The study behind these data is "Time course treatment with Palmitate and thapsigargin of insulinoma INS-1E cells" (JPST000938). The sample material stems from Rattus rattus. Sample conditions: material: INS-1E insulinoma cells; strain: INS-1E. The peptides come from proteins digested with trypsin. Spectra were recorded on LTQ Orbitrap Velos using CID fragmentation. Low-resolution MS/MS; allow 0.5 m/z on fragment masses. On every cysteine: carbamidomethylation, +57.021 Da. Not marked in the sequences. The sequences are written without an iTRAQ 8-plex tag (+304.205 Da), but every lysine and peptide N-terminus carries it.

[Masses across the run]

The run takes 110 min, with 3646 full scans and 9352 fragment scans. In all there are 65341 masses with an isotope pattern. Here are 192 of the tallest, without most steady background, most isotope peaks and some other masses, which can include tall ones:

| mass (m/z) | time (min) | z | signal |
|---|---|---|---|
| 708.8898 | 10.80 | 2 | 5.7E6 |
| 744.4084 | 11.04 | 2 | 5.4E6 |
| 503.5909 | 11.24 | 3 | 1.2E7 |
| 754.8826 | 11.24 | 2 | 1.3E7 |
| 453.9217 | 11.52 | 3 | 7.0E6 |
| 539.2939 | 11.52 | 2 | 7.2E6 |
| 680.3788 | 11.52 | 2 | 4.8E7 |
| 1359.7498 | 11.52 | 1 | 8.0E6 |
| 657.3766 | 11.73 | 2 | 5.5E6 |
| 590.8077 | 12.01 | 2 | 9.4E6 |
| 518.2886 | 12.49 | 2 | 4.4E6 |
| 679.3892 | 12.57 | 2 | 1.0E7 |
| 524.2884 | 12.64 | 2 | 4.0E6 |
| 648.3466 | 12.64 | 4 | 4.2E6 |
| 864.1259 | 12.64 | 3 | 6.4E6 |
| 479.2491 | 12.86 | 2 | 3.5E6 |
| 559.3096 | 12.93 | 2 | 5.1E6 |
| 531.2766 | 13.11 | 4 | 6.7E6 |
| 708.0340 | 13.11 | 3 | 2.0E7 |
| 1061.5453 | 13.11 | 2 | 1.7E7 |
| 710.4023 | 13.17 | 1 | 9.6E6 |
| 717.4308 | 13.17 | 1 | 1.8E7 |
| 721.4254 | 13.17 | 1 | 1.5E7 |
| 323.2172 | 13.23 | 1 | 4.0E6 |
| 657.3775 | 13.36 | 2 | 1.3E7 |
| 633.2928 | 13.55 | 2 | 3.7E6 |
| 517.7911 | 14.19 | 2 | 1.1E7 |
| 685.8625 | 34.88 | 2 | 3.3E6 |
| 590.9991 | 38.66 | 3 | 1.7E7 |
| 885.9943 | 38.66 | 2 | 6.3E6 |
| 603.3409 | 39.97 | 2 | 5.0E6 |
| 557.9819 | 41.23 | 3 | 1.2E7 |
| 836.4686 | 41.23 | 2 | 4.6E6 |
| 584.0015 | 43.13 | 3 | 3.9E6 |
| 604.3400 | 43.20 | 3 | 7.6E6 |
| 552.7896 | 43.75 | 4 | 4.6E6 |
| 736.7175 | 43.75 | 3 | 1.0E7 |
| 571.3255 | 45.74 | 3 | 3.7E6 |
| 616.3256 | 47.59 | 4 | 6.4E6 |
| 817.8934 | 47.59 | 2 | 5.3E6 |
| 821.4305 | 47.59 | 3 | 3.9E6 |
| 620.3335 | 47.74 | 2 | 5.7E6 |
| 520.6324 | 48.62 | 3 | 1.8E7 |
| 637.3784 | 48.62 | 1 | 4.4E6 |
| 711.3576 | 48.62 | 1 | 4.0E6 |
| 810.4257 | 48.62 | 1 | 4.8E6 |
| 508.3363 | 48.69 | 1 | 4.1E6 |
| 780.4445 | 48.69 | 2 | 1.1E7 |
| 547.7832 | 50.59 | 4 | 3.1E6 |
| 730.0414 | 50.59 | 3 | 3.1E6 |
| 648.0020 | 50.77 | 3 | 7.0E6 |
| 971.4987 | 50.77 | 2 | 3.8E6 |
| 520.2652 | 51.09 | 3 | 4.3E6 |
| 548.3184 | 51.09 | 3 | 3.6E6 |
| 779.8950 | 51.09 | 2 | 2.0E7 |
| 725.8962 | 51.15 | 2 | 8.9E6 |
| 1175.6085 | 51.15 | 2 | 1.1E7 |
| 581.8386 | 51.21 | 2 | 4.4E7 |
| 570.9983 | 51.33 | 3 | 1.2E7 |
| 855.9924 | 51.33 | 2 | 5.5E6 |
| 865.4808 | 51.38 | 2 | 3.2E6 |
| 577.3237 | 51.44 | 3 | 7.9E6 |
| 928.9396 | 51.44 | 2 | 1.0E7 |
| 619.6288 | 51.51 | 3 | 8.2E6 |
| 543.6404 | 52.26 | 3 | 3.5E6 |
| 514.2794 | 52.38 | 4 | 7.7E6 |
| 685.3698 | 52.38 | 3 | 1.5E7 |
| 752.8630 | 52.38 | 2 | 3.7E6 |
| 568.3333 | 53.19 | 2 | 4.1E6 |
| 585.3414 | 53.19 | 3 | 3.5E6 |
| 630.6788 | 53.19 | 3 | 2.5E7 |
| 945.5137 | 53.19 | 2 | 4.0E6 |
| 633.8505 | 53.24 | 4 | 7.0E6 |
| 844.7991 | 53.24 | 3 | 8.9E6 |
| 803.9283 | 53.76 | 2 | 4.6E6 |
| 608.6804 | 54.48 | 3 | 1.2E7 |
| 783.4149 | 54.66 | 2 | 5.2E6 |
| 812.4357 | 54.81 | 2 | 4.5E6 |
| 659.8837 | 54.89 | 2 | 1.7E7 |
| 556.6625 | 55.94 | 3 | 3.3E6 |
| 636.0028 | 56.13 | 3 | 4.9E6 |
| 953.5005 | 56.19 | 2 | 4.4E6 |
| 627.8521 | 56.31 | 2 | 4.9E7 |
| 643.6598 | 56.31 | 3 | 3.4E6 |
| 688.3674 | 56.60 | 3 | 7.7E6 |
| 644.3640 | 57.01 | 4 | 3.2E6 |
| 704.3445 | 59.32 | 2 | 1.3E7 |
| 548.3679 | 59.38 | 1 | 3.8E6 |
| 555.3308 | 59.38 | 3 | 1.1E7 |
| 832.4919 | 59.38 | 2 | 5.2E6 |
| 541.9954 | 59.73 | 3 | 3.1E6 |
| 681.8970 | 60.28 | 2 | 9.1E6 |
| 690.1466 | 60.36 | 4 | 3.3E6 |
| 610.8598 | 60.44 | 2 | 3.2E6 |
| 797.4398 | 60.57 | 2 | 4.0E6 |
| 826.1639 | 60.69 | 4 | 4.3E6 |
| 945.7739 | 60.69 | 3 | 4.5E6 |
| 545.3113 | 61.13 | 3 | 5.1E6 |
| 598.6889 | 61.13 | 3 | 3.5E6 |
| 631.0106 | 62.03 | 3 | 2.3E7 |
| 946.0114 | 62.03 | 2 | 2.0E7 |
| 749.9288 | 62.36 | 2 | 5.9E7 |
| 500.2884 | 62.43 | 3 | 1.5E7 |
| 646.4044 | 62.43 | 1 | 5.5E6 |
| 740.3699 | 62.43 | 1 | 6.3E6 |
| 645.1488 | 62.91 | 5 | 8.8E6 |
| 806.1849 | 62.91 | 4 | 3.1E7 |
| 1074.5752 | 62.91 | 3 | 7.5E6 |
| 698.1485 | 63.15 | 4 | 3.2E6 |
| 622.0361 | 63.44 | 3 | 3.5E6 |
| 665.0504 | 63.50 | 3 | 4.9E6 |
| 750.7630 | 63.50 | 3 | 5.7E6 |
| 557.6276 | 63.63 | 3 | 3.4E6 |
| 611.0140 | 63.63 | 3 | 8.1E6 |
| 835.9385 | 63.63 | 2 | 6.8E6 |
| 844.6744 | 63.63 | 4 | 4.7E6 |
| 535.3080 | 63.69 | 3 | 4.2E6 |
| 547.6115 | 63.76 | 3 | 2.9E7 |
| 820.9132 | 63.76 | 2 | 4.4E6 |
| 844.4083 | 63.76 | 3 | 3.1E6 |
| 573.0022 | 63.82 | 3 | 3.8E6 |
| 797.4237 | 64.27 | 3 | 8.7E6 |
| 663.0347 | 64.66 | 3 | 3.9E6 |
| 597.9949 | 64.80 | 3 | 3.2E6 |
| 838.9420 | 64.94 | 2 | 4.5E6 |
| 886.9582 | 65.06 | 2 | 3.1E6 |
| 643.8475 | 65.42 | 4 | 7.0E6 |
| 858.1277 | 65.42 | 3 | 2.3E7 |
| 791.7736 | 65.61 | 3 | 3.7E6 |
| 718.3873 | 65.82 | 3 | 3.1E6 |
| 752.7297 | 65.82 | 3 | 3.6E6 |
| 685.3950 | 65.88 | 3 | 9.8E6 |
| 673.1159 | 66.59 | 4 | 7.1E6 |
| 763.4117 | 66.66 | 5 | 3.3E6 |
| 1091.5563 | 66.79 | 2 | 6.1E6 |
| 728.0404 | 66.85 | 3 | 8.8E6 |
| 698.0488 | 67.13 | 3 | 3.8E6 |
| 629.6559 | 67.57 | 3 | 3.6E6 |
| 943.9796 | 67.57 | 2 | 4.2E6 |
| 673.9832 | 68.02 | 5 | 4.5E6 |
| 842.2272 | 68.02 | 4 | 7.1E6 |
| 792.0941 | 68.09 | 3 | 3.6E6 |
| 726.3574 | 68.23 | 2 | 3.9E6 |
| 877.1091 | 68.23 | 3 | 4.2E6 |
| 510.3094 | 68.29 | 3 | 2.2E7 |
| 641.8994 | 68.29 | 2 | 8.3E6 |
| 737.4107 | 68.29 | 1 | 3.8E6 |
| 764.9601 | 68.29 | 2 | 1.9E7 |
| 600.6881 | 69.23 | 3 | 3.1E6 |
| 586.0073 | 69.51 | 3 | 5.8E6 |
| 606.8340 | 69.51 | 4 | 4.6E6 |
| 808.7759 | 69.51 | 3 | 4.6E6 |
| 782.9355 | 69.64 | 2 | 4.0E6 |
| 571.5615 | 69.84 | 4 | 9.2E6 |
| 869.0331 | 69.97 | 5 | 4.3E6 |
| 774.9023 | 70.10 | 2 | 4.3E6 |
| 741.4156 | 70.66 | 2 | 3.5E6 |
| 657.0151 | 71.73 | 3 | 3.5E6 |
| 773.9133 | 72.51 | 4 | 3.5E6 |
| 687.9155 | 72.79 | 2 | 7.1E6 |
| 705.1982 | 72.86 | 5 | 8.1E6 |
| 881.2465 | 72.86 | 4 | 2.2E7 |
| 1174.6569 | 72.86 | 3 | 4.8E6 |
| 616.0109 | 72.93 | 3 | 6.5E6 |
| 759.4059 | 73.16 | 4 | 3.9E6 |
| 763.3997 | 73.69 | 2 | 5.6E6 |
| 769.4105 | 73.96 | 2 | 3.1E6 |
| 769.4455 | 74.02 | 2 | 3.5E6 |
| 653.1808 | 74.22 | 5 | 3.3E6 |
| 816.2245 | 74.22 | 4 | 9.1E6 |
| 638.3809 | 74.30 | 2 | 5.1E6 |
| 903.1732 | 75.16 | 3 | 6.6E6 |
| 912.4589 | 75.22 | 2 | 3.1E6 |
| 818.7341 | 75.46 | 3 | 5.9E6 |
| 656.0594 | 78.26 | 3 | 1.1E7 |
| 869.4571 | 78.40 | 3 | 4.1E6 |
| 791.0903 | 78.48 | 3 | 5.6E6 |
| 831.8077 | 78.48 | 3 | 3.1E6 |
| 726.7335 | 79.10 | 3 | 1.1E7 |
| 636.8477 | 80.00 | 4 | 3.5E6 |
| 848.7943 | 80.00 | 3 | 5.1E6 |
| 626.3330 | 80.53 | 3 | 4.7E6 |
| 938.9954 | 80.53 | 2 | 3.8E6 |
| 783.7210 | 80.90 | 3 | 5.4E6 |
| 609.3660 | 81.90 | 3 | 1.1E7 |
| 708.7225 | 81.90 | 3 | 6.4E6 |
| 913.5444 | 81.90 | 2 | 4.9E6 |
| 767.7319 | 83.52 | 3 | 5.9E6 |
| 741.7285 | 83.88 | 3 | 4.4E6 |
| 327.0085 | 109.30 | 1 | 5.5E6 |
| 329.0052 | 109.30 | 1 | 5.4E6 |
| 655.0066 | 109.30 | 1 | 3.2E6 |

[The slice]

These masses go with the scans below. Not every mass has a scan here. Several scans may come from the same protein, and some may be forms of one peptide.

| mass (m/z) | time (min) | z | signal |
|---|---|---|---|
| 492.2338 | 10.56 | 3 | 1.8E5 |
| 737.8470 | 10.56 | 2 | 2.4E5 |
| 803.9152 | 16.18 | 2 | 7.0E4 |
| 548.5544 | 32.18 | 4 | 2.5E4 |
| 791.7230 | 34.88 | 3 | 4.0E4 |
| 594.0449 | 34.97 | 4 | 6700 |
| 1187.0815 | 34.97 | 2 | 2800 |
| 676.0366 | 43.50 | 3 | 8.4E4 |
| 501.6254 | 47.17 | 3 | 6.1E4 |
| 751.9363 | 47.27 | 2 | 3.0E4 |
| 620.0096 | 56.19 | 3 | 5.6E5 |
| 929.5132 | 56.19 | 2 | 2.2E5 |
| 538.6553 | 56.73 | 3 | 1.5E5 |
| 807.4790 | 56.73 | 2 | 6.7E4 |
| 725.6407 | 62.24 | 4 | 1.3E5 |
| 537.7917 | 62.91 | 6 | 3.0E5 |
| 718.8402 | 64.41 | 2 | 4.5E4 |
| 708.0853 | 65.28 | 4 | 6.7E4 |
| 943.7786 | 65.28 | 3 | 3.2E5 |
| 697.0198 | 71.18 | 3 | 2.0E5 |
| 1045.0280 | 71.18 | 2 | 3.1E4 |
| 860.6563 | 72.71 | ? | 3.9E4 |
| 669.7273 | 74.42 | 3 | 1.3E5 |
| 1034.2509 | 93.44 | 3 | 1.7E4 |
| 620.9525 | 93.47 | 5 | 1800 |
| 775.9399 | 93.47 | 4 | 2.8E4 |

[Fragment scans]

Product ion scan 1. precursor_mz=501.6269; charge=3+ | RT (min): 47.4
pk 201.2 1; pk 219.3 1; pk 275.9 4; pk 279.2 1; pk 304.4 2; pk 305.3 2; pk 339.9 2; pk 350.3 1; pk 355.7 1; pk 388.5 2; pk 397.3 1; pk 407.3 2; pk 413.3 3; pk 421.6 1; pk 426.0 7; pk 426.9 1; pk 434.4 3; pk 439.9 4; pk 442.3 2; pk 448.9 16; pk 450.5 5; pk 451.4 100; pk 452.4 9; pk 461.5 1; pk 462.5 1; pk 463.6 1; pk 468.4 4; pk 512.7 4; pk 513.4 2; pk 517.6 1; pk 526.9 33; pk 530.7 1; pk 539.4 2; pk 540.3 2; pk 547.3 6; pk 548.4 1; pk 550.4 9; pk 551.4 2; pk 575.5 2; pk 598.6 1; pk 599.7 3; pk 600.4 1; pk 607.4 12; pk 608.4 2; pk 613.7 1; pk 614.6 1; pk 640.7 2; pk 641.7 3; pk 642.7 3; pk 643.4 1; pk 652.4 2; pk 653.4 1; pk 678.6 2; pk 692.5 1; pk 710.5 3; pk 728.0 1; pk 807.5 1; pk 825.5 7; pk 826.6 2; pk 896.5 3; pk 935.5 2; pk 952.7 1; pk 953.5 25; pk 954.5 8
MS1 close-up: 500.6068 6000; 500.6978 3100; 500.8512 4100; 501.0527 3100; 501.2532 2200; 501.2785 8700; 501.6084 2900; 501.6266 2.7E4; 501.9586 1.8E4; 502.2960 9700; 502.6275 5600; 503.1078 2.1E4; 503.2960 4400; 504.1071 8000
Peak annotations:
| m/z | ion |
|---|---|
| 451.4 | y1 +K |
| 550.4 | y2 +V |
| 275.9 | y2^2 |
| 607.4 | y3 +G |
| 678.6 | y4 +A |
| 339.9 | y4^2 |
| 547.3 | b2 +EL |
| 710.5 | b3 +Y |
| 825.5 | b4 +D |
| 413.3 | b4^2 |
| 896.5 | b5 +A |
| 448.9 | b5^2 |
| 953.5 | b6 +G |
| 526.9 | b7^2 +V |
| 439.9 | b5-H2O^2 |
| 935.5 | b6-H2O |
| 468.4 | b6-H2O^2 |
| 452.4 | y1 M+1 |
| 548.4 | b2 M+1 |
| 551.4 | y2 M+1 |
| 608.4 | y3 M+1 |
| 826.6 | b4 M+1 |
| 954.5 | b6 M+1 |
Rank 1: ELYDAGVK
Confidence in the match: 0.99
From: Annexin A2 (Anxa2, Q07936, Rattus norvegicus)

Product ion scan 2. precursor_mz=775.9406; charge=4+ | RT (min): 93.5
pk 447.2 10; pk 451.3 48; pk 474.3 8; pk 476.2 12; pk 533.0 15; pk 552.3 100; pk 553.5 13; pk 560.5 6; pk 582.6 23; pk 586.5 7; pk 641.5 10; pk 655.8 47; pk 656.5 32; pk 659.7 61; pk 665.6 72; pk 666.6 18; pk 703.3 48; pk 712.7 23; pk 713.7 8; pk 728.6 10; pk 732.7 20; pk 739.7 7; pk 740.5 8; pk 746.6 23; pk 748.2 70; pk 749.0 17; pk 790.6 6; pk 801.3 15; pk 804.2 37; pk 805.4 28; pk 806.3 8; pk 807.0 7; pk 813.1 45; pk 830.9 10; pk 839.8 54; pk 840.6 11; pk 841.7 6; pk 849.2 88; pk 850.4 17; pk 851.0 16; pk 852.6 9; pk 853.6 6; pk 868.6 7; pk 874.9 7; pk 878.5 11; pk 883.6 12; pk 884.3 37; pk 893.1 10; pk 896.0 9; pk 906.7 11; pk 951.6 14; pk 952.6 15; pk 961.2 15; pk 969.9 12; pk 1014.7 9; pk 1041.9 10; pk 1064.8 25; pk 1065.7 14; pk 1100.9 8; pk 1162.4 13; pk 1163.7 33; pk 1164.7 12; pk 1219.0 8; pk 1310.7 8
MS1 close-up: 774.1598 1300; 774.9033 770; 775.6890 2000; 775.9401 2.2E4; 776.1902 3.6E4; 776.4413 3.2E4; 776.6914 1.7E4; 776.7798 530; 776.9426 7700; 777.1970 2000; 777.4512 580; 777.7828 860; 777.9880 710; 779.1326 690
Peak annotations:
| m/z | ion |
|---|---|
| 451.3 | y1 +K |
| 552.3 | y2 +T |
| 665.6 | y3 +I |
| 906.7 | y5 +QI |
| 659.7 | y9^2 |
| 703.3 | y10^2 +S |
| 746.6 | y11^2 +S |
| 804.2 | y12^2 +D |
| 839.8 | y13^2 +A |
| 896.0 | y14^2 +L |
| 969.9 | y15^2 +M(ox) |
| 560.5 | b3 +LAA |
| 852.6 | b5 +YE |
| 951.6 | b6 +V |
| 1064.8 | b7 +L |
| 1163.7 | b8 +V |
| 1310.7 | b9 +M(ox) |
| 748.2 | b11^2 +LA |
| 805.4 | b12^2 +D |
| 849.2 | b13^2 +S |
| 1041.9 | b17^2 |
| 1162.4 | b19^2 +LQ |
| 1219.0 | b20^2 +I |
| 883.6 | b14-H2O^2 |
| 666.6 | y3 M+1 |
| 1065.7 | b7 M+1 |
| 1164.7 | b8 M+1 |
Rank 1: LAAYEVLVM(ox)LADSSPSNLQIITK
Confidence in the match: 0.99
From: ubiquitinyl hydrolase 1 (Usp24, A0A8I6A2B7, Rattus norvegicus)

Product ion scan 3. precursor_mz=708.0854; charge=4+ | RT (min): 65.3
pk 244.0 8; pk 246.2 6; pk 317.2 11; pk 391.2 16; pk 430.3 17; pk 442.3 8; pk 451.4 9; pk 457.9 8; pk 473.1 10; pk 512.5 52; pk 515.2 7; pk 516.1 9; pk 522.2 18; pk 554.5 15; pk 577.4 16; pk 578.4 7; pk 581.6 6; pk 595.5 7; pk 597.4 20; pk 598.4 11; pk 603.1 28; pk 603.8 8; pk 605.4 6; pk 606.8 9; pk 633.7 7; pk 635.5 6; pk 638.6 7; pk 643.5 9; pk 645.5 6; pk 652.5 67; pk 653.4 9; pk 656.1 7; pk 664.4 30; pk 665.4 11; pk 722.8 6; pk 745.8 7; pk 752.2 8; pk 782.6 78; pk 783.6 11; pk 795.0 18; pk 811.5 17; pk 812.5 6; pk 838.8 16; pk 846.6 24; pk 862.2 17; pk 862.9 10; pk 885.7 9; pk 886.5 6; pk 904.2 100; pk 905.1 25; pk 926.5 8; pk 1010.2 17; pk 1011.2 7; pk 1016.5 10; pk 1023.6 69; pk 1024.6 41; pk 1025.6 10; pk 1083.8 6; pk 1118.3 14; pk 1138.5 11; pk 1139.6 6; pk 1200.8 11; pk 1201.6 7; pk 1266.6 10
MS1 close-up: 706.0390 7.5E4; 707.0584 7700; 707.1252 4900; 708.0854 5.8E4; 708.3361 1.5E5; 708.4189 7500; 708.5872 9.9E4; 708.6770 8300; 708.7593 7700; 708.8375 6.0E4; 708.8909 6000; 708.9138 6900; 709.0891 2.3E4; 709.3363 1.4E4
Peak annotations:
| m/z | ion |
|---|---|
| 246.2 | y2 +AR |
| 317.2 | y3 +A |
| 430.3 | y4 +L |
| 577.4 | y5 +F |
| 664.4 | y6 +S |
| 811.5 | y7 +F |
| 926.5 | y8 +D |
| 1023.6 | y9 +P |
| 512.5 | y9^2 |
| 1138.5 | y10 +D |
| 1266.6 | y11 +Q |
| 442.3 | b1 +H |
| 457.9 | b6^2 |
| 515.2 | b7^2 +D |
| 595.5 | b8^2 +C |
| 652.5 | b9^2 +N |
| 782.6 | b11^2 +IM(ox) |
| 846.6 | b12^2 +Q |
| 904.2 | b13^2 +D |
| 1010.2 | b15^2 +PD |
| 1083.8 | b16^2 +F |
| 1200.8 | b18^2 +SF |
| 578.4 | y5 M+1 |
| 665.4 | y6 M+1 |
| 812.5 | y7 M+1 |
| 1024.6 | y9 M+1 |
| 1139.6 | y10 M+1 |
Rank 1: HGVSQTDCNIM(ox)QDPDFSFLAAR
Confidence in the match: 0.99
From: Chromodomain-helicase-DNA-binding protein 8 (Chd8, Q9JIX5, Rattus norvegicus)

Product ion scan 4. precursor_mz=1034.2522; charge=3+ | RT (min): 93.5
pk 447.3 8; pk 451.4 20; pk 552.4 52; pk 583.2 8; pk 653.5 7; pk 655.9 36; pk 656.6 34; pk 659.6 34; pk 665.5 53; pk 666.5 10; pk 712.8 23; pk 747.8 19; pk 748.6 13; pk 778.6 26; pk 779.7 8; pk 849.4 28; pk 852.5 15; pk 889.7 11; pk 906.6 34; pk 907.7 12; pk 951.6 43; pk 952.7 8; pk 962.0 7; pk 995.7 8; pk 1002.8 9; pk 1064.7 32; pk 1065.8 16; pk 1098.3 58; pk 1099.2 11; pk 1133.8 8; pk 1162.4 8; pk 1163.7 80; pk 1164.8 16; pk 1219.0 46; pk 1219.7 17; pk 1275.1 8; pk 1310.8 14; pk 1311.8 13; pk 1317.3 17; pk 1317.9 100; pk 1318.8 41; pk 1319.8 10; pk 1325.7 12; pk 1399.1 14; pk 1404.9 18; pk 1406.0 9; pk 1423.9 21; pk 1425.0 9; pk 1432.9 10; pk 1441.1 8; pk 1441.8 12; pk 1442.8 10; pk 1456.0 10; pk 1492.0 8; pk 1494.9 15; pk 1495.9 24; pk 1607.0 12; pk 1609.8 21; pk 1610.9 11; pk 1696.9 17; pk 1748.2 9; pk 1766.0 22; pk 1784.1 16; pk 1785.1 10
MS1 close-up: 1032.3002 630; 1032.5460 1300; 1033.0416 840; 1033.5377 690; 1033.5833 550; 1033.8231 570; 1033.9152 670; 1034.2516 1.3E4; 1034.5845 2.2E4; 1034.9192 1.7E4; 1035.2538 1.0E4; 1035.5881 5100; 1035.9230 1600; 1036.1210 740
Same neutral mass as scan 2, in a different charge state and at about the same time. Recurring here: scan 2's b13^2, b19^2, b20^2, y1, y2, y3, y5 and y9^2.
Peak annotations:
| m/z | ion |
|---|---|
| 451.4 | y1 +K |
| 552.4 | y2 +T |
| 665.5 | y3 +I |
| 778.6 | y4 +I |
| 906.6 | y5 +Q |
| 1133.8 | y7 +NL |
| 1317.9 | y9 +PS |
| 659.6 | y9^2 |
| 1404.9 | y10 +S |
| 1492.0 | y11 +S |
| 1607.0 | y12 +D |
| 852.5 | b5 |
| 951.6 | b6 +V |
| 1064.7 | b7 +L |
| 1163.7 | b8 +V |
| 1310.8 | b9 +M(ox) |
| 655.9 | b9^2 |
| 1423.9 | b10 +L |
| 1494.9 | b11 +A |
| 1609.8 | b12 +D |
| 1696.9 | b13 +S |
| 849.4 | b13^2 |
| 1784.1 | b14 +S |
| 1098.3 | b18^2 |
| 1162.4 | b19^2 +Q |
| 1219.0 | b20^2 +I |
| 1275.1 | b21^2 +I |
| 1325.7 | b22^2 +T |
| 1766.0 | b14-H2O |
| 666.5 | y3 M+1 |
| 779.7 | y4 M+1 |
| 907.7 | y5 M+1 |
| 952.7 | b6 M+1 |
| 1065.8 | b7 M+1 |
| 1164.8 | b8 M+1 |
| 1311.8 | b9 M+1 |
| 1318.8 | y9 M+1 |
| 1406.0 | y10 M+1 |
| 1425.0 | b10 M+1 |
| 1610.9 | b12 M+1 |
| 1785.1 | b14 M+1 |
Rank 1: LAAYEVLVM(ox)LADSSPSNLQIITK
Confidence in the match: 0.99
From: ubiquitinyl hydrolase 1 (Usp24, A0A8I6A2B7, Rattus norvegicus)

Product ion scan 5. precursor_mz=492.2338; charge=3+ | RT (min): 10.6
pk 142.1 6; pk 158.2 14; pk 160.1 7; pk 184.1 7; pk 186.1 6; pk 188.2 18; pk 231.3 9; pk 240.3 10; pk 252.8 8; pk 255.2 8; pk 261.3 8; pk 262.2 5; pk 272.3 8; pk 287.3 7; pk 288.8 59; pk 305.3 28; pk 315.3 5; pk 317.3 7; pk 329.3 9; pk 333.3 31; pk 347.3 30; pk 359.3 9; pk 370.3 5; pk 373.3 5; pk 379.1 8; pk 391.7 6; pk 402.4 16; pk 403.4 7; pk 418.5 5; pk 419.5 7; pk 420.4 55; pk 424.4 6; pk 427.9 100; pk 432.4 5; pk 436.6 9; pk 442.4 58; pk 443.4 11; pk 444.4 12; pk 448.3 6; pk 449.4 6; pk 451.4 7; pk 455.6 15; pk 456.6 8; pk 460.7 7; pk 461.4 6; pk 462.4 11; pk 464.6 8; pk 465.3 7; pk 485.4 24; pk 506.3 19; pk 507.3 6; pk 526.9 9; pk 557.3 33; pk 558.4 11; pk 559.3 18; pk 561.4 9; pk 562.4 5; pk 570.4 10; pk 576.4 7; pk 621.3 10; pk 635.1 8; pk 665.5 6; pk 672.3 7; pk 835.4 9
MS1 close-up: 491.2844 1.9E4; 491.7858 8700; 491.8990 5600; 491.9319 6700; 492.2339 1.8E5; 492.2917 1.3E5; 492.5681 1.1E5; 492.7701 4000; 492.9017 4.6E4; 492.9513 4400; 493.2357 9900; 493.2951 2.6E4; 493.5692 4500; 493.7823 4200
Peak annotations:
| m/z | ion |
|---|---|
| 272.3 | y2 +PR |
| 359.3 | y3 +S |
| 506.3 | y4 +M(ox) |
| 621.3 | y5 +D |
| 461.4 | b1 +R |
| 231.3 | b1^2 |
| 576.4 | b2 +D |
| 288.8 | b2^2 |
| 370.3 | b3^2 +Y |
| 427.9 | b4^2 +D |
| 485.4 | b5^2 +D |
| 158.2 | y1-NH3 |
| 255.2 | y2-NH3 |
| 507.3 | y4 M+1 |
Rank 1: RDYDDM(ox)SPR
Confidence in the match: 0.99
From: Heterogeneous nuclear ribonucleoprotein K (Hnrnpk, P61980, Rattus norvegicus)

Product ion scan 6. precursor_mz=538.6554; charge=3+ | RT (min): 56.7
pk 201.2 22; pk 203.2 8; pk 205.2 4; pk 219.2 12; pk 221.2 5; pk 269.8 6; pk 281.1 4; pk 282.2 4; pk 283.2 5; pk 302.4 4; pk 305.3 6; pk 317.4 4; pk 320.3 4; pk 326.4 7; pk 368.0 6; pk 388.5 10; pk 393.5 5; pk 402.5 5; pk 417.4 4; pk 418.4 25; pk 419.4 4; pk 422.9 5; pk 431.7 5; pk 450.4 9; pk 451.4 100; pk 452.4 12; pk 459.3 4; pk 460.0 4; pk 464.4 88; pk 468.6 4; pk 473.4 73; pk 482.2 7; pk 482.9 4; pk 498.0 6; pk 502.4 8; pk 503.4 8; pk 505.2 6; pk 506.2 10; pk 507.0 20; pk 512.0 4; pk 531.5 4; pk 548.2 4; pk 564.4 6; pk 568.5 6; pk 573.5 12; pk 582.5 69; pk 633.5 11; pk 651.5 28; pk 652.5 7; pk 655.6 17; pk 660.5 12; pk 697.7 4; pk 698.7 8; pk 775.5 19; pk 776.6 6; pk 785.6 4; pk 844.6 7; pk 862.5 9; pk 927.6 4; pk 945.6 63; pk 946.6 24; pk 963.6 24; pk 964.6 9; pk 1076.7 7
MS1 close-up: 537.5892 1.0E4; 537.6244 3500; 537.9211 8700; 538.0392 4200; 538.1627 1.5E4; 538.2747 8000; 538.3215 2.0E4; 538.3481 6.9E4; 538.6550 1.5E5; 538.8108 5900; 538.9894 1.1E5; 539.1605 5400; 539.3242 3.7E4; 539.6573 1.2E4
Peak annotations:
| m/z | ion |
|---|---|
| 451.4 | y1 +K |
| 269.8 | y2^2 +S |
| 651.5 | y3 +L |
| 326.4 | y3^2 |
| 418.4 | b1 +L |
| 531.5 | b2 +I |
| 660.5 | b3 +E |
| 775.5 | b4 +D |
| 388.5 | b4^2 |
| 862.5 | b5 +S |
| 963.6 | b6 +T |
| 1076.7 | b7 +L |
| 582.5 | b8^2 +S |
| 633.5 | y3-H2O |
| 844.6 | b5-H2O |
| 945.6 | b6-H2O |
| 473.4 | b6-H2O^2 |
| 573.5 | b8-H2O^2 |
| 503.4 | a2 |
| 419.4 | b1 M+1 |
| 452.4 | y1 M+1 |
| 652.5 | y3 M+1 |
| 776.6 | b4 M+1 |
| 946.6 | b6-H2O M+1 |
| 964.6 | b6 M+1 |
Rank 1: LIEDSTLSK
Confidence in the match: 0.98
From: ubiquitinyl hydrolase 1 (Usp24, A0A8I6A2B7, Rattus norvegicus)

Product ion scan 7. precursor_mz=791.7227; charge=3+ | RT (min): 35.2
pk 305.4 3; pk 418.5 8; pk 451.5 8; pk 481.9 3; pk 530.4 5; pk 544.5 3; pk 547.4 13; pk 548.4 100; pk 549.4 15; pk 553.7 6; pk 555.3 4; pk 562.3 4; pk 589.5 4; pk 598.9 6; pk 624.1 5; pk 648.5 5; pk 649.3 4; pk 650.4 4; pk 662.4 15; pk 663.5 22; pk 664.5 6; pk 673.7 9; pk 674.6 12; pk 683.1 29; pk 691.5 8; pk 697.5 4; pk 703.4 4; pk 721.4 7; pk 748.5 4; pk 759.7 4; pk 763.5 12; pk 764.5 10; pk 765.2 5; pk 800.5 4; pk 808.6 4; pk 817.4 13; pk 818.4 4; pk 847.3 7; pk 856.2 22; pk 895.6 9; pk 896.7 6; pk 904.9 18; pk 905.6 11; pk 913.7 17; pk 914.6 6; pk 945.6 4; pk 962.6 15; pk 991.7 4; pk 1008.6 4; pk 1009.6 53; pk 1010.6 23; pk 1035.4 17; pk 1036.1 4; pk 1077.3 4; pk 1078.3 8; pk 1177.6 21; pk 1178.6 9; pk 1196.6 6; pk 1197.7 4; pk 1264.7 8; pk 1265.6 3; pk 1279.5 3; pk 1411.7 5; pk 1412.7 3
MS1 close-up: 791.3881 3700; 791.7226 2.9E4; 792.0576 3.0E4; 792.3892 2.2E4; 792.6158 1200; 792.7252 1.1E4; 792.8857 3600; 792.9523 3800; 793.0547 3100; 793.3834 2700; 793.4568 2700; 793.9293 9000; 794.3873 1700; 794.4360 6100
Peak annotations:
| m/z | ion |
|---|---|
| 451.5 | y1 +K |
| 548.4 | y2 +P |
| 663.5 | y3 +D |
| 905.6 | y5 +NQ |
| 962.6 | y6 +G |
| 481.9 | y6^2 |
| 1196.6 | y8 +SM(ox) |
| 598.9 | y8^2 |
| 683.1 | y10^2 +PA |
| 418.5 | b1 +L |
| 547.4 | b2 +E |
| 648.5 | b3 +T |
| 808.6 | b4 +C |
| 895.6 | b5 +S |
| 1009.6 | b6 +N |
| 1177.6 | b8 +PA |
| 589.5 | b8^2 |
| 1264.7 | b9 +S |
| 1411.7 | b10 +M(ox) |
| 856.2 | b13^2 +GNQ |
| 913.7 | b14^2 +D |
| 945.6 | y6-NH3 |
| 697.5 | b10-H2O^2 |
| 549.4 | y2 M+1 |
| 664.5 | y3 M+1 |
| 896.7 | b5 M+1 |
| 1010.6 | b6 M+1 |
| 1178.6 | b8 M+1 |
| 1197.7 | y8 M+1 |
| 1265.6 | b9 M+1 |
| 1412.7 | b10 M+1 |
Rank 1: LETCSNPASM(ox)GNQDPK
Confidence in the match: 0.99
From: Zinc finger protein 37 (Zfp37, O88553, Rattus norvegicus)

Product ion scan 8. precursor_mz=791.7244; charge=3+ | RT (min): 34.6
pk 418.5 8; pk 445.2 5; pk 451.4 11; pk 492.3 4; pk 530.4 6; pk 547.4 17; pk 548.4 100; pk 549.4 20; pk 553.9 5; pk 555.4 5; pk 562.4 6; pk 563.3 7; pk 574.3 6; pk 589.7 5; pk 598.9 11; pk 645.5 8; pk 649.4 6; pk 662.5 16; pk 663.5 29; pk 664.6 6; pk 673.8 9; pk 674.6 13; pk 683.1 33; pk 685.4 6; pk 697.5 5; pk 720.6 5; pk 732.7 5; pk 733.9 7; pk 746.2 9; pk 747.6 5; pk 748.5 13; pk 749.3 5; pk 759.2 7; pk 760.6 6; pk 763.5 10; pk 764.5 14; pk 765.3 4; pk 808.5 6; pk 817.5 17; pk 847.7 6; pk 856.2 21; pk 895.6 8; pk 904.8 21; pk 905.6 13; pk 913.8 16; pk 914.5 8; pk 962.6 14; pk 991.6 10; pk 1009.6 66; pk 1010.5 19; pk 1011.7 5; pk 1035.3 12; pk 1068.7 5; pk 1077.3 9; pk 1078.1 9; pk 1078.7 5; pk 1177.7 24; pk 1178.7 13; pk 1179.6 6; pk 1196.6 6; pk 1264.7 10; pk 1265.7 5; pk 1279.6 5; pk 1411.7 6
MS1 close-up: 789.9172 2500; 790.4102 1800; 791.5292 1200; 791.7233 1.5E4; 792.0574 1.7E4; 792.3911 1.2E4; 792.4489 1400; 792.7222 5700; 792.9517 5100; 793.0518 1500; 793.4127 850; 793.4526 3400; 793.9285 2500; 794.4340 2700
The same precursor as scan 7. The peaks in common include that scan's y1, y2, y3, y5, y6, y8, y8^2 and y10^2.
Peak annotations:
| m/z | ion |
|---|---|
| 451.4 | y1 +K |
| 548.4 | y2 +P |
| 663.5 | y3 +D |
| 905.6 | y5 +NQ |
| 962.6 | y6 +G |
| 555.4 | y7^2 +M(ox) |
| 1196.6 | y8 +S |
| 598.9 | y8^2 |
| 683.1 | y10^2 +PA |
| 418.5 | b1 +L |
| 547.4 | b2 +E |
| 808.5 | b4 +TC |
| 895.6 | b5 +S |
| 1009.6 | b6 +N |
| 1177.7 | b8 +PA |
| 1264.7 | b9 +S |
| 1411.7 | b10 +M(ox) |
| 856.2 | b13^2 +GNQ |
| 645.5 | y3-H2O |
| 991.6 | b6-H2O |
| 697.5 | b10-H2O^2 |
| 913.8 | b14^2 or y14^2 |
| 549.4 | y2 M+1 |
| 664.6 | y3 M+1 |
| 1010.5 | b6 M+1 |
| 1178.7 | b8 M+1 |
| 1265.7 | b9 M+1 |
Rank 1: LETCSNPASM(ox)GNQDPK
Confidence in the match: 0.99
From: Zinc finger protein 37 (Zfp37, O88553, Rattus norvegicus)

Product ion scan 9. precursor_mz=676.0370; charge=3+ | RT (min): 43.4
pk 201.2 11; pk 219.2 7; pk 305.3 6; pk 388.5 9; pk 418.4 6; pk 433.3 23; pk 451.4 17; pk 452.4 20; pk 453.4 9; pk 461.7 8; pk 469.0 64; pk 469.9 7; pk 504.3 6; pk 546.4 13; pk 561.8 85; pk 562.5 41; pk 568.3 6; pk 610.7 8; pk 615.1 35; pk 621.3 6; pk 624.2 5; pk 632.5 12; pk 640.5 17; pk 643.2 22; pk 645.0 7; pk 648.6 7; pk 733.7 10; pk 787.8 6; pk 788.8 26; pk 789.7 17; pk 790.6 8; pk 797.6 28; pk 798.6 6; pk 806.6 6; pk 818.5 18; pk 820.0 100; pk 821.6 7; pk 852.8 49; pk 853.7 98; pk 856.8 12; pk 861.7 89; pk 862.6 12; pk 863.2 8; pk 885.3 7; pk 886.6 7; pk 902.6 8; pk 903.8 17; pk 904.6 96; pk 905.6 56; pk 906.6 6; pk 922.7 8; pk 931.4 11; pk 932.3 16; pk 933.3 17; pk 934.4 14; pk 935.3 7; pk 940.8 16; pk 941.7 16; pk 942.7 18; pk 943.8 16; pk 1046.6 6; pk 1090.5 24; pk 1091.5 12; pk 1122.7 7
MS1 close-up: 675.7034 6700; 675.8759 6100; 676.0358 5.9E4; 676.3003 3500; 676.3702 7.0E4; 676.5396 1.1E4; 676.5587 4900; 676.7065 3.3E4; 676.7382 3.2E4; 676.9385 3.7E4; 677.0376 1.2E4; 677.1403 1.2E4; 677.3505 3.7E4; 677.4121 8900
Peak annotations:
| m/z | ion |
|---|---|
| 451.4 | y1 +K |
| 469.0 | y5^2 |
| 1122.7 | y7 +GE |
| 561.8 | y7^2 |
| 733.7 | y10^2 +DLD |
| 797.6 | y11^2 +Q |
| 433.3 | b1 +Q |
| 904.6 | b5 |
| 1090.5 | b7 +GE |
| 806.6 | y4-NH3 |
| 886.6 | b5-H2O |
| 648.6 | a3 |
| 788.8 | b11^2 or y11-H2O^2 |
| 905.6 | b5 M+1 |
| 1091.5 | b7 M+1 |
Rank 1: QQDLDGELRSEK
Confidence in the match: 0.95
From: Cell division cycle 5-like protein (Cdc5l, O08837, Rattus norvegicus)

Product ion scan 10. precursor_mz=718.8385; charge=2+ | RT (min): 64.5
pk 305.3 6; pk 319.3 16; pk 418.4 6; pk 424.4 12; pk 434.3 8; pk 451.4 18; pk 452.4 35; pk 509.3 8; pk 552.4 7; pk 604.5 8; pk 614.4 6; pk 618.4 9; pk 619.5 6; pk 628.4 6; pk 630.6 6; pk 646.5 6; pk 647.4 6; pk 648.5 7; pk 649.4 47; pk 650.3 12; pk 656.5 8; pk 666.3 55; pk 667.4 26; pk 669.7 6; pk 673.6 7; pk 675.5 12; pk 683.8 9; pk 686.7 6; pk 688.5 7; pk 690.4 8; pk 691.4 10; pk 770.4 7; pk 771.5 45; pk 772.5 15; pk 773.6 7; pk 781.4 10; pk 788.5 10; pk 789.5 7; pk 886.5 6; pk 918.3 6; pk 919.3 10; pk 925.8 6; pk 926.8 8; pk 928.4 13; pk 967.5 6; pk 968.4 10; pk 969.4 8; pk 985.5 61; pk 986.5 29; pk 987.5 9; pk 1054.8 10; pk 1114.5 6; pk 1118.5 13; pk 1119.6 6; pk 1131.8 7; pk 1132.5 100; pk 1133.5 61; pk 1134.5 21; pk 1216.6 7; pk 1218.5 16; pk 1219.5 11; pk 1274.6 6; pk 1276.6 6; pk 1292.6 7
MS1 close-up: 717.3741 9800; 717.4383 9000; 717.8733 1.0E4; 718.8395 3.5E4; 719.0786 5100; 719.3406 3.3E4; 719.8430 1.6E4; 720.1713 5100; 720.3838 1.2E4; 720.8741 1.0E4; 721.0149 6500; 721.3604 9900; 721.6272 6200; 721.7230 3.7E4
Peak annotations:
| m/z | ion |
|---|---|
| 319.3 | y3 +SGR |
| 666.3 | y5 +W(diox)E |
| 781.4 | y6 +D |
| 928.4 | y7 +F |
| 985.5 | y8 +G |
| 452.4 | b1 +F |
| 509.3 | b2 +G |
| 656.5 | b3 +F |
| 771.5 | b4 +D |
| 1118.5 | b6 +W(diox)E |
| 649.4 | y5-NH3 |
| 967.5 | y8-H2O |
| 968.4 | y8-NH3 |
| 424.4 | a1 |
| 628.4 | a3 |
| 650.3 | y5-NH3 M+1 |
| 667.4 | y5 M+1 |
| 772.5 | b4 M+1 |
| 969.4 | y8-NH3 M+1 |
| 986.5 | y8 M+1 |
| 1119.6 | b6 M+1 |
Rank 1: FGFDW(diox)ESGR
Confidence in the match: 0.90
From: ubiquitinyl hydrolase 1 (Usp24, A0A8I6A2B7, Rattus norvegicus)

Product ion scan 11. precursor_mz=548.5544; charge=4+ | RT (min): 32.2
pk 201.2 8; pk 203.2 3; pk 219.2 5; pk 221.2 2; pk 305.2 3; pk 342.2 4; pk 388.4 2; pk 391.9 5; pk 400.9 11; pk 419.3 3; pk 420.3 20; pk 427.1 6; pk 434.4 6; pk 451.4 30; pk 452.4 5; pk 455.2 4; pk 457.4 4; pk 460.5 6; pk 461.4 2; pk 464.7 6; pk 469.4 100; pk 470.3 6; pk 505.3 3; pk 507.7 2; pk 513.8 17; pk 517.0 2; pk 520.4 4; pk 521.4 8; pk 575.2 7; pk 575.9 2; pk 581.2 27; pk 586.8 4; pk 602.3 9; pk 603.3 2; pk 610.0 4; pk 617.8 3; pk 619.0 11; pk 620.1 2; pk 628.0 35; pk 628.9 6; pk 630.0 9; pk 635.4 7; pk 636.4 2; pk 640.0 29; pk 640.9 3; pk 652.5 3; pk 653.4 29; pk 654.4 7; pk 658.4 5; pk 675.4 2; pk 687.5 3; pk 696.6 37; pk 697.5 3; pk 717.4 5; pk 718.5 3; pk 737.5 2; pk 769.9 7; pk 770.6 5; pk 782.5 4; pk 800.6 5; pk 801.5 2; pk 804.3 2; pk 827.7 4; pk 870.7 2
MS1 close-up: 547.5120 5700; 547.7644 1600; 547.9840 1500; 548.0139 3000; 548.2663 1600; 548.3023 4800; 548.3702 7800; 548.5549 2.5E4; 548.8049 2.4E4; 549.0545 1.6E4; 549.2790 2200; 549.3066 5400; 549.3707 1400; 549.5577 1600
Peak annotations:
| m/z | ion |
|---|---|
| 451.4 | y1 +K |
| 653.4 | y3 +DS |
| 800.6 | y4 +M(ox) |
| 400.9 | y4^2 |
| 457.4 | y5^2 +L |
| 628.0 | y8^2 +PDE |
| 505.3 | b2 +EA |
| 469.4 | b3^2 +K |
| 640.0 | b6^2 +PDE |
| 696.6 | b7^2 +L |
| 520.4 | y2-H2O |
| 521.4 | y2-NH3 |
| 635.4 | y3-H2O |
| 782.5 | y4-H2O |
| 619.0 | y8-H2O^2 |
| 452.4 | y1 M+1 |
| 654.4 | y3 M+1 |
| 801.5 | y4 M+1 |
Rank 1: EAKPDELM(ox)DSK
Confidence in the match: 0.80
Alternatives: EAKPEDLM(ox)DSK (prob. 0.15)
From: Vesicle-associated membrane protein-associated protein A (Vapa, Q9Z270, Rattus norvegicus), if the peptide is right

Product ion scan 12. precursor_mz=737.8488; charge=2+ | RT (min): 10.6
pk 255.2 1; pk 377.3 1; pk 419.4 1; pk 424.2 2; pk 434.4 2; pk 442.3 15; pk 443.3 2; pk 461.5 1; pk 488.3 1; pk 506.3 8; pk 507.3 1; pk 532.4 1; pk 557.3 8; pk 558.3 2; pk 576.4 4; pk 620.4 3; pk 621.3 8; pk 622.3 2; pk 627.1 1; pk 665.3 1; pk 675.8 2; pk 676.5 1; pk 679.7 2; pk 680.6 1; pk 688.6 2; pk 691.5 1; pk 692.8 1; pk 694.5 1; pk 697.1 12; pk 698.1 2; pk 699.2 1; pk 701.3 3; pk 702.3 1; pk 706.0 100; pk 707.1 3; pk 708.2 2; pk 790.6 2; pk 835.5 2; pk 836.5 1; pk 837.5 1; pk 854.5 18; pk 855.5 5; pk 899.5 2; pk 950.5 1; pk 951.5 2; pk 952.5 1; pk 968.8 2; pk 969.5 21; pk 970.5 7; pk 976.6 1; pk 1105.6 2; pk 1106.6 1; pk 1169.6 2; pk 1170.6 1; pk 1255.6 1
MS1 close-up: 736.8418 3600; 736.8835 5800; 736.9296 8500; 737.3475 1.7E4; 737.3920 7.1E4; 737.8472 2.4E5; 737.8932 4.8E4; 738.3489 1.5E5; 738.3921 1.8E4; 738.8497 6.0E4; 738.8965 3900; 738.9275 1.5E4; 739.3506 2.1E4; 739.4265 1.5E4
Same neutral mass as scan 5, at another charge and at about the same time. The peaks in common include scan 5's b2, y4 and y5.
Peak annotations:
| m/z | ion |
|---|---|
| 506.3 | y4 |
| 621.3 | y5 +D |
| 576.4 | b2 +RD |
| 854.5 | b4 +YD |
| 969.5 | b5 +D |
| 951.5 | b5-H2O |
| 507.3 | y4 M+1 |
| 622.3 | y5 M+1 |
| 855.5 | b4 M+1 |
| 970.5 | b5 M+1 |
Rank 1: RDYDDM(ox)SPR
Confidence in the match: 0.98
From: Heterogeneous nuclear ribonucleoprotein K (Hnrnpk, P61980, Rattus norvegicus)

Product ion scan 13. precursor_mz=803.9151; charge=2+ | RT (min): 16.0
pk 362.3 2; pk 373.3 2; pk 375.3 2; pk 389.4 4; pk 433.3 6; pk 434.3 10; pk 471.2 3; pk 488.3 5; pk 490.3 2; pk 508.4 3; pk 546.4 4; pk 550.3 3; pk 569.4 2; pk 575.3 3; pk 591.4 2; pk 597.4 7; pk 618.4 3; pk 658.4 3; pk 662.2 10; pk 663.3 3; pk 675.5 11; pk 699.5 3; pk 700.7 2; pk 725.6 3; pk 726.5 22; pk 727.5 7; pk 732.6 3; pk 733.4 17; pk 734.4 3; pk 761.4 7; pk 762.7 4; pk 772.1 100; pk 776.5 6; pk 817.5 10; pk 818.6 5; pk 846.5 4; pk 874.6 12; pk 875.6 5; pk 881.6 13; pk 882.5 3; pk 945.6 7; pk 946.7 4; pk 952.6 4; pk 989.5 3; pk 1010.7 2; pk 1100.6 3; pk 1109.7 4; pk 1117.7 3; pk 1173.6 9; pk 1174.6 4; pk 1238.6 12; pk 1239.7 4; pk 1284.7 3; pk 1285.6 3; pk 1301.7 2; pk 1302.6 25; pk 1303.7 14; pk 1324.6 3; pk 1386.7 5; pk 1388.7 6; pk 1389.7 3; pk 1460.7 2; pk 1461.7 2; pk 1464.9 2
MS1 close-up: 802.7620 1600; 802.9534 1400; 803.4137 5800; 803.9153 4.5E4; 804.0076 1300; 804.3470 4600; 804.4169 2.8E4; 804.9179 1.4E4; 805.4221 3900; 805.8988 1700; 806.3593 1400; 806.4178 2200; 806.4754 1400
Peak annotations:
| m/z | ion |
|---|---|
| 488.3 | y4 |
| 575.3 | y5 +S |
| 662.2 | y6 +S |
| 761.4 | y7 +V |
| 874.6 | y8 +I |
| 989.5 | y9 +D |
| 1117.7 | y10 +Q |
| 362.3 | b1 +G |
| 490.3 | b2 +Q |
| 618.4 | b3 +Q |
| 733.4 | b4 +D |
| 846.5 | b5 +I |
| 945.6 | b6 +V |
| 373.3 | y3-H2O |
| 471.2 | y4-NH3 |
| 1100.6 | y10-NH3 |
| 663.3 | y6 M+1 |
| 734.4 | b4 M+1 |
| 875.6 | y8 M+1 |
| 946.7 | b6 M+1 |
Rank 1: GQQDIVSSPSER
Confidence in the match: 0.99
From: Condensin complex subunit 2 (Ncaph, A0A8I5ZVL6, Rattus norvegicus)

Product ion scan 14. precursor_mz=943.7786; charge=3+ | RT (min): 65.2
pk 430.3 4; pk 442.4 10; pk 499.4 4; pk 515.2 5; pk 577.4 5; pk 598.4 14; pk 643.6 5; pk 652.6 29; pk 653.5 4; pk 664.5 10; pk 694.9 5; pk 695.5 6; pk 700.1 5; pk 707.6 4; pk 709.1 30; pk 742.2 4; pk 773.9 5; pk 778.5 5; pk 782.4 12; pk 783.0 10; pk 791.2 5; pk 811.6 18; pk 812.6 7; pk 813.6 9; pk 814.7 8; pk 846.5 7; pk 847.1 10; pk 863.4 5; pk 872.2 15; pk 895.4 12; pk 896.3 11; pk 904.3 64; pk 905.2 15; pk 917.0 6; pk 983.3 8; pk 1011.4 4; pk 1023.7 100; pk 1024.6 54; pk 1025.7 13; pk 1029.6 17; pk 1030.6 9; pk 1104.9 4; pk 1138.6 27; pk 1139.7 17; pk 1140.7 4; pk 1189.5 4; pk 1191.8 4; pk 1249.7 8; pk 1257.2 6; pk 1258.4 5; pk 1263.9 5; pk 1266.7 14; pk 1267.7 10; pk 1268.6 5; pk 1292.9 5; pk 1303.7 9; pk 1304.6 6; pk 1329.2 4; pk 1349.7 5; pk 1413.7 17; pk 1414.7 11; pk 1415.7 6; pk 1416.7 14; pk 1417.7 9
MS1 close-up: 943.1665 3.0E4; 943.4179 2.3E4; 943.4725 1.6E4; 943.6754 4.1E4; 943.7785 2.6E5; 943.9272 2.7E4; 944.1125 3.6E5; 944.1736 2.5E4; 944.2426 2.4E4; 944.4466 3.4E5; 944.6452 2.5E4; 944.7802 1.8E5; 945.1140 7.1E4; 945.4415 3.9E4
Same neutral mass as scan 3, in a different charge state and at about the same time. Recurring here: scan 3's b13^2, y4, y5, y6, y7, y9, y10 and y11.
Peak annotations:
| m/z | ion |
|---|---|
| 430.3 | y4 |
| 577.4 | y5 +F |
| 664.5 | y6 +S |
| 811.6 | y7 +F |
| 1023.7 | y9 +PD |
| 1138.6 | y10 +D |
| 1266.7 | y11 +Q |
| 1413.7 | y12 +M(ox) |
| 707.6 | y12^2 |
| 442.4 | b1 +H |
| 499.4 | b2 +G |
| 598.4 | b3 +V |
| 813.6 | b5 +SQ |
| 1029.6 | b7 +TD |
| 1189.5 | b8 +C |
| 1303.7 | b9 +N |
| 652.6 | b9^2 |
| 1416.7 | b10 +I |
| 709.1 | b10^2 |
| 782.4 | b11^2 +M(ox) |
| 846.5 | b12^2 +Q |
| 904.3 | b13^2 +D |
| 1257.2 | b19^2 |
| 1292.9 | b20^2 +A |
| 1249.7 | y11-NH3 |
| 812.6 | y7 M+1 |
| 1024.6 | y9 M+1 |
| 1030.6 | b7 M+1 |
| 1139.7 | y10 M+1 |
| 1267.7 | y11 M+1 |
| 1304.6 | b9 M+1 |
| 1414.7 | y12 M+1 |
| 1417.7 | b10 M+1 |
Rank 1: HGVSQTDCNIM(ox)QDPDFSFLAAR
Confidence in the match: 0.99
From: Chromodomain-helicase-DNA-binding protein 8 (Chd8, Q9JIX5, Rattus norvegicus)

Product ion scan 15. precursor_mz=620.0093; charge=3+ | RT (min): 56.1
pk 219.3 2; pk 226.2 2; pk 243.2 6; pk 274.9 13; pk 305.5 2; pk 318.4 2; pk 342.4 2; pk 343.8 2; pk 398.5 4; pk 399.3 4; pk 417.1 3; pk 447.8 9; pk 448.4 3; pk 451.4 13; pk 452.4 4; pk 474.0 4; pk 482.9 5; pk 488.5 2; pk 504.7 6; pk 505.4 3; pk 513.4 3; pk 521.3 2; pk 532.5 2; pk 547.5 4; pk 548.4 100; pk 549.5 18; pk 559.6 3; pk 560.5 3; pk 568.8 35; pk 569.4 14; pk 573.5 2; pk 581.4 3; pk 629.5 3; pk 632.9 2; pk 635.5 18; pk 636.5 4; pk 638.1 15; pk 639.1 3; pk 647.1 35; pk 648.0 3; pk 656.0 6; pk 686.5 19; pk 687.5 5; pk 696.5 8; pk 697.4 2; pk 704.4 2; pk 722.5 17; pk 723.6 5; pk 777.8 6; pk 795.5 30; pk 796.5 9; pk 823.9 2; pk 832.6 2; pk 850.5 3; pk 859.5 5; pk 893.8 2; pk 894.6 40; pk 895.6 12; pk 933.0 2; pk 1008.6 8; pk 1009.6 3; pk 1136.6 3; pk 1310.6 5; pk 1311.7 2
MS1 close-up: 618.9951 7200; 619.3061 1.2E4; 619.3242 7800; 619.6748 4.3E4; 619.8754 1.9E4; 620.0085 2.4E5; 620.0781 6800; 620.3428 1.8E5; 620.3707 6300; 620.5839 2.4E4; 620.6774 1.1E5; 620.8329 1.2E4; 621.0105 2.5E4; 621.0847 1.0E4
Peak annotations:
| m/z | ion |
|---|---|
| 451.4 | y1 +K |
| 548.4 | y2 +P |
| 274.9 | y2^2 |
| 635.5 | y3 +S |
| 318.4 | y3^2 |
| 722.5 | y4 +S |
| 850.5 | y5 +Q |
| 482.9 | y6^2 +N |
| 532.5 | y7^2 +V |
| 581.4 | b2 +FE |
| 696.5 | b3 +D |
| 795.5 | b4 +V |
| 894.6 | b5 +V |
| 447.8 | b5^2 |
| 1008.6 | b6 +N |
| 1136.6 | b7 +Q |
| 568.8 | b7^2 |
| 1310.6 | b9 +SS |
| 656.0 | b9^2 |
| 832.6 | y5-H2O |
| 647.1 | b9-H2O^2 |
| 549.5 | y2 M+1 |
| 636.5 | y3 M+1 |
| 697.4 | b3 M+1 |
| 723.6 | y4 M+1 |
| 796.5 | b4 M+1 |
| 895.6 | b5 M+1 |
| 1009.6 | b6 M+1 |
| 1311.7 | b9 M+1 |
Rank 1: FEDVVNQSSPK
Confidence in the match: 0.99
From: Nucleolysin TIAR (Tial1, A0A9K3Y710, Rattus norvegicus)

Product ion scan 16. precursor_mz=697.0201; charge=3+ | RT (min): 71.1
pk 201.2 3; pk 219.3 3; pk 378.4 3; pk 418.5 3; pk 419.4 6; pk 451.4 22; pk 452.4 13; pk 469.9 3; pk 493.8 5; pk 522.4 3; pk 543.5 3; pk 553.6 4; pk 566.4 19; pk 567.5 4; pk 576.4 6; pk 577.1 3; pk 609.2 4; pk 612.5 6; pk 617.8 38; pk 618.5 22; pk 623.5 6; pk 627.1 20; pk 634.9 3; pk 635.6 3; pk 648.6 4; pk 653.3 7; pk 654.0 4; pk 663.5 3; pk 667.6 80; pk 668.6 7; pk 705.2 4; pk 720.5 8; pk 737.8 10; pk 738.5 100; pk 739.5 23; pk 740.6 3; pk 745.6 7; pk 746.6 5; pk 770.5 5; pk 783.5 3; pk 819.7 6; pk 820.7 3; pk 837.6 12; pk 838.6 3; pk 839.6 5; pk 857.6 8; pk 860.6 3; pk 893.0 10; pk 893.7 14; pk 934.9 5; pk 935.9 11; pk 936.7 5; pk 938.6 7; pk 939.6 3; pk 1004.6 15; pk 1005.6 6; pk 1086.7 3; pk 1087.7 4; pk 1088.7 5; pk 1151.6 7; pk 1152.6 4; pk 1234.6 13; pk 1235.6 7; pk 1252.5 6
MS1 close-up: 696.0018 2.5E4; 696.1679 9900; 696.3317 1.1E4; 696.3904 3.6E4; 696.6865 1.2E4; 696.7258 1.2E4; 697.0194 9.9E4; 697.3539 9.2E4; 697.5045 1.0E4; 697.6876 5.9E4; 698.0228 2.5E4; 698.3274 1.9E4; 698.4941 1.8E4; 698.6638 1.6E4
Peak annotations:
| m/z | ion |
|---|---|
| 451.4 | y1 +K |
| 566.4 | y2 +D |
| 738.5 | y4 +GD |
| 837.6 | y5 +V |
| 419.4 | y5^2 |
| 938.6 | y6 +T |
| 469.9 | y6^2 |
| 543.5 | y7^2 +F |
| 612.5 | b2 +FC |
| 770.5 | b4 +GT |
| 857.6 | b5 +S |
| 1004.6 | b6 +F |
| 1151.6 | b7 +F |
| 576.4 | b7^2 |
| 627.1 | b8^2 +T |
| 663.5 | y3-H2O |
| 720.5 | y4-H2O |
| 839.6 | b5-H2O |
| 493.8 | b6-H2O^2 |
| 1234.6 | b8-H2O |
| 617.8 | b8-H2O^2 |
| 667.6 | b9-H2O^2 |
| 838.6 | y5 M+1 |
| 939.6 | y6 M+1 |
| 1005.6 | b6 M+1 |
| 1152.6 | b7 M+1 |
| 1235.6 | b8-H2O M+1 |
Rank 1: FCGTSFFTVGDDK
Confidence in the match: 0.99
From: DDB1- and CUL4-associated factor 13 (Dcaf13, F1M7P1, Rattus norvegicus)

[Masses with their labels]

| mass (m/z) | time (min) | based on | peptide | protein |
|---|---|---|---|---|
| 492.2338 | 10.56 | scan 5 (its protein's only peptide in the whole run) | RDYDDM(ox)SPR | Hnrnpk (rests on one peptide) |
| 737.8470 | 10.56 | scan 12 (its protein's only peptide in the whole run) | RDYDDM(ox)SPR | Hnrnpk (rests on one peptide) |
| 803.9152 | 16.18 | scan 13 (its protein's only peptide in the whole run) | GQQDIVSSPSER | Ncaph (rests on one peptide) |
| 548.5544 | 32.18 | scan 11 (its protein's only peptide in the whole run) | EAKPDELM(ox)DSK (uncertain) | Vapa, if the peptide is right (rests on one peptide) |
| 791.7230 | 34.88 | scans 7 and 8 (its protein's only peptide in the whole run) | LETCSNPASM(ox)GNQDPK | Zfp37 (rests on one peptide) |
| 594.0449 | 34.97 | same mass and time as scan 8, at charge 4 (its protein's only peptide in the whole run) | LETCSNPASM(ox)GNQDPK | Zfp37 (rests on one peptide) |
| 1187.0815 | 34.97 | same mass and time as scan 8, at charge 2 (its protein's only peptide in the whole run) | LETCSNPASM(ox)GNQDPK | Zfp37 (rests on one peptide) |
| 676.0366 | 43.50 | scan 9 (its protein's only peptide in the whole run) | QQDLDGELRSEK | Cdc5l (rests on one peptide) |
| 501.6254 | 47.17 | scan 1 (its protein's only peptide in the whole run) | ELYDAGVK | Anxa2 (rests on one peptide) |
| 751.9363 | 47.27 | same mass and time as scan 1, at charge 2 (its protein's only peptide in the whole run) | ELYDAGVK | Anxa2 (rests on one peptide) |
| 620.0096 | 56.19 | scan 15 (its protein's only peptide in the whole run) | FEDVVNQSSPK | Tial1 (rests on one peptide) |
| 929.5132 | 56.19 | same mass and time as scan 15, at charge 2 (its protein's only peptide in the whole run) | FEDVVNQSSPK | Tial1 (rests on one peptide) |
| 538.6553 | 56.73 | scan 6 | LIEDSTLSK | Usp24 |
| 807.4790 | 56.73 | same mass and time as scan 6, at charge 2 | LIEDSTLSK | Usp24 |
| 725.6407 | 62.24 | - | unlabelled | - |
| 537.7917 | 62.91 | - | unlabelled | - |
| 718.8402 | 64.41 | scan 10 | FGFDW(diox)ESGR | Usp24 |
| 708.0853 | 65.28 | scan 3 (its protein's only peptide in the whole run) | HGVSQTDCNIM(ox)QDPDFSFLAAR | Chd8 (rests on one peptide) |
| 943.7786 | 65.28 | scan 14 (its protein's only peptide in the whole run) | HGVSQTDCNIM(ox)QDPDFSFLAAR | Chd8 (rests on one peptide) |
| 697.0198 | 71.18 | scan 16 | FCGTSFFTVGDDK | Dcaf13 |
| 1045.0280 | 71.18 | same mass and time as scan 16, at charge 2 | FCGTSFFTVGDDK | Dcaf13 |
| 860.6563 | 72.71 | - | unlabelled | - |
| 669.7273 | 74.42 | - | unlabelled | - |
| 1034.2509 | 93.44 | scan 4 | LAAYEVLVM(ox)LADSSPSNLQIITK | Usp24 |
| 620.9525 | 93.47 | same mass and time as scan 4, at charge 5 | LAAYEVLVM(ox)LADSSPSNLQIITK | Usp24 |
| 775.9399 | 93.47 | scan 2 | LAAYEVLVM(ox)LADSSPSNLQIITK | Usp24 |

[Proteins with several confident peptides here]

- Scans 2, 4, 6 and 10: 3 peptides of ubiquitinyl hydrolase 1 (Usp24, A0A8I6A2B7, Rattus norvegicus). These scans cover residues 410-418, 1652-1674 and 1905-1913 of its 2637 residues.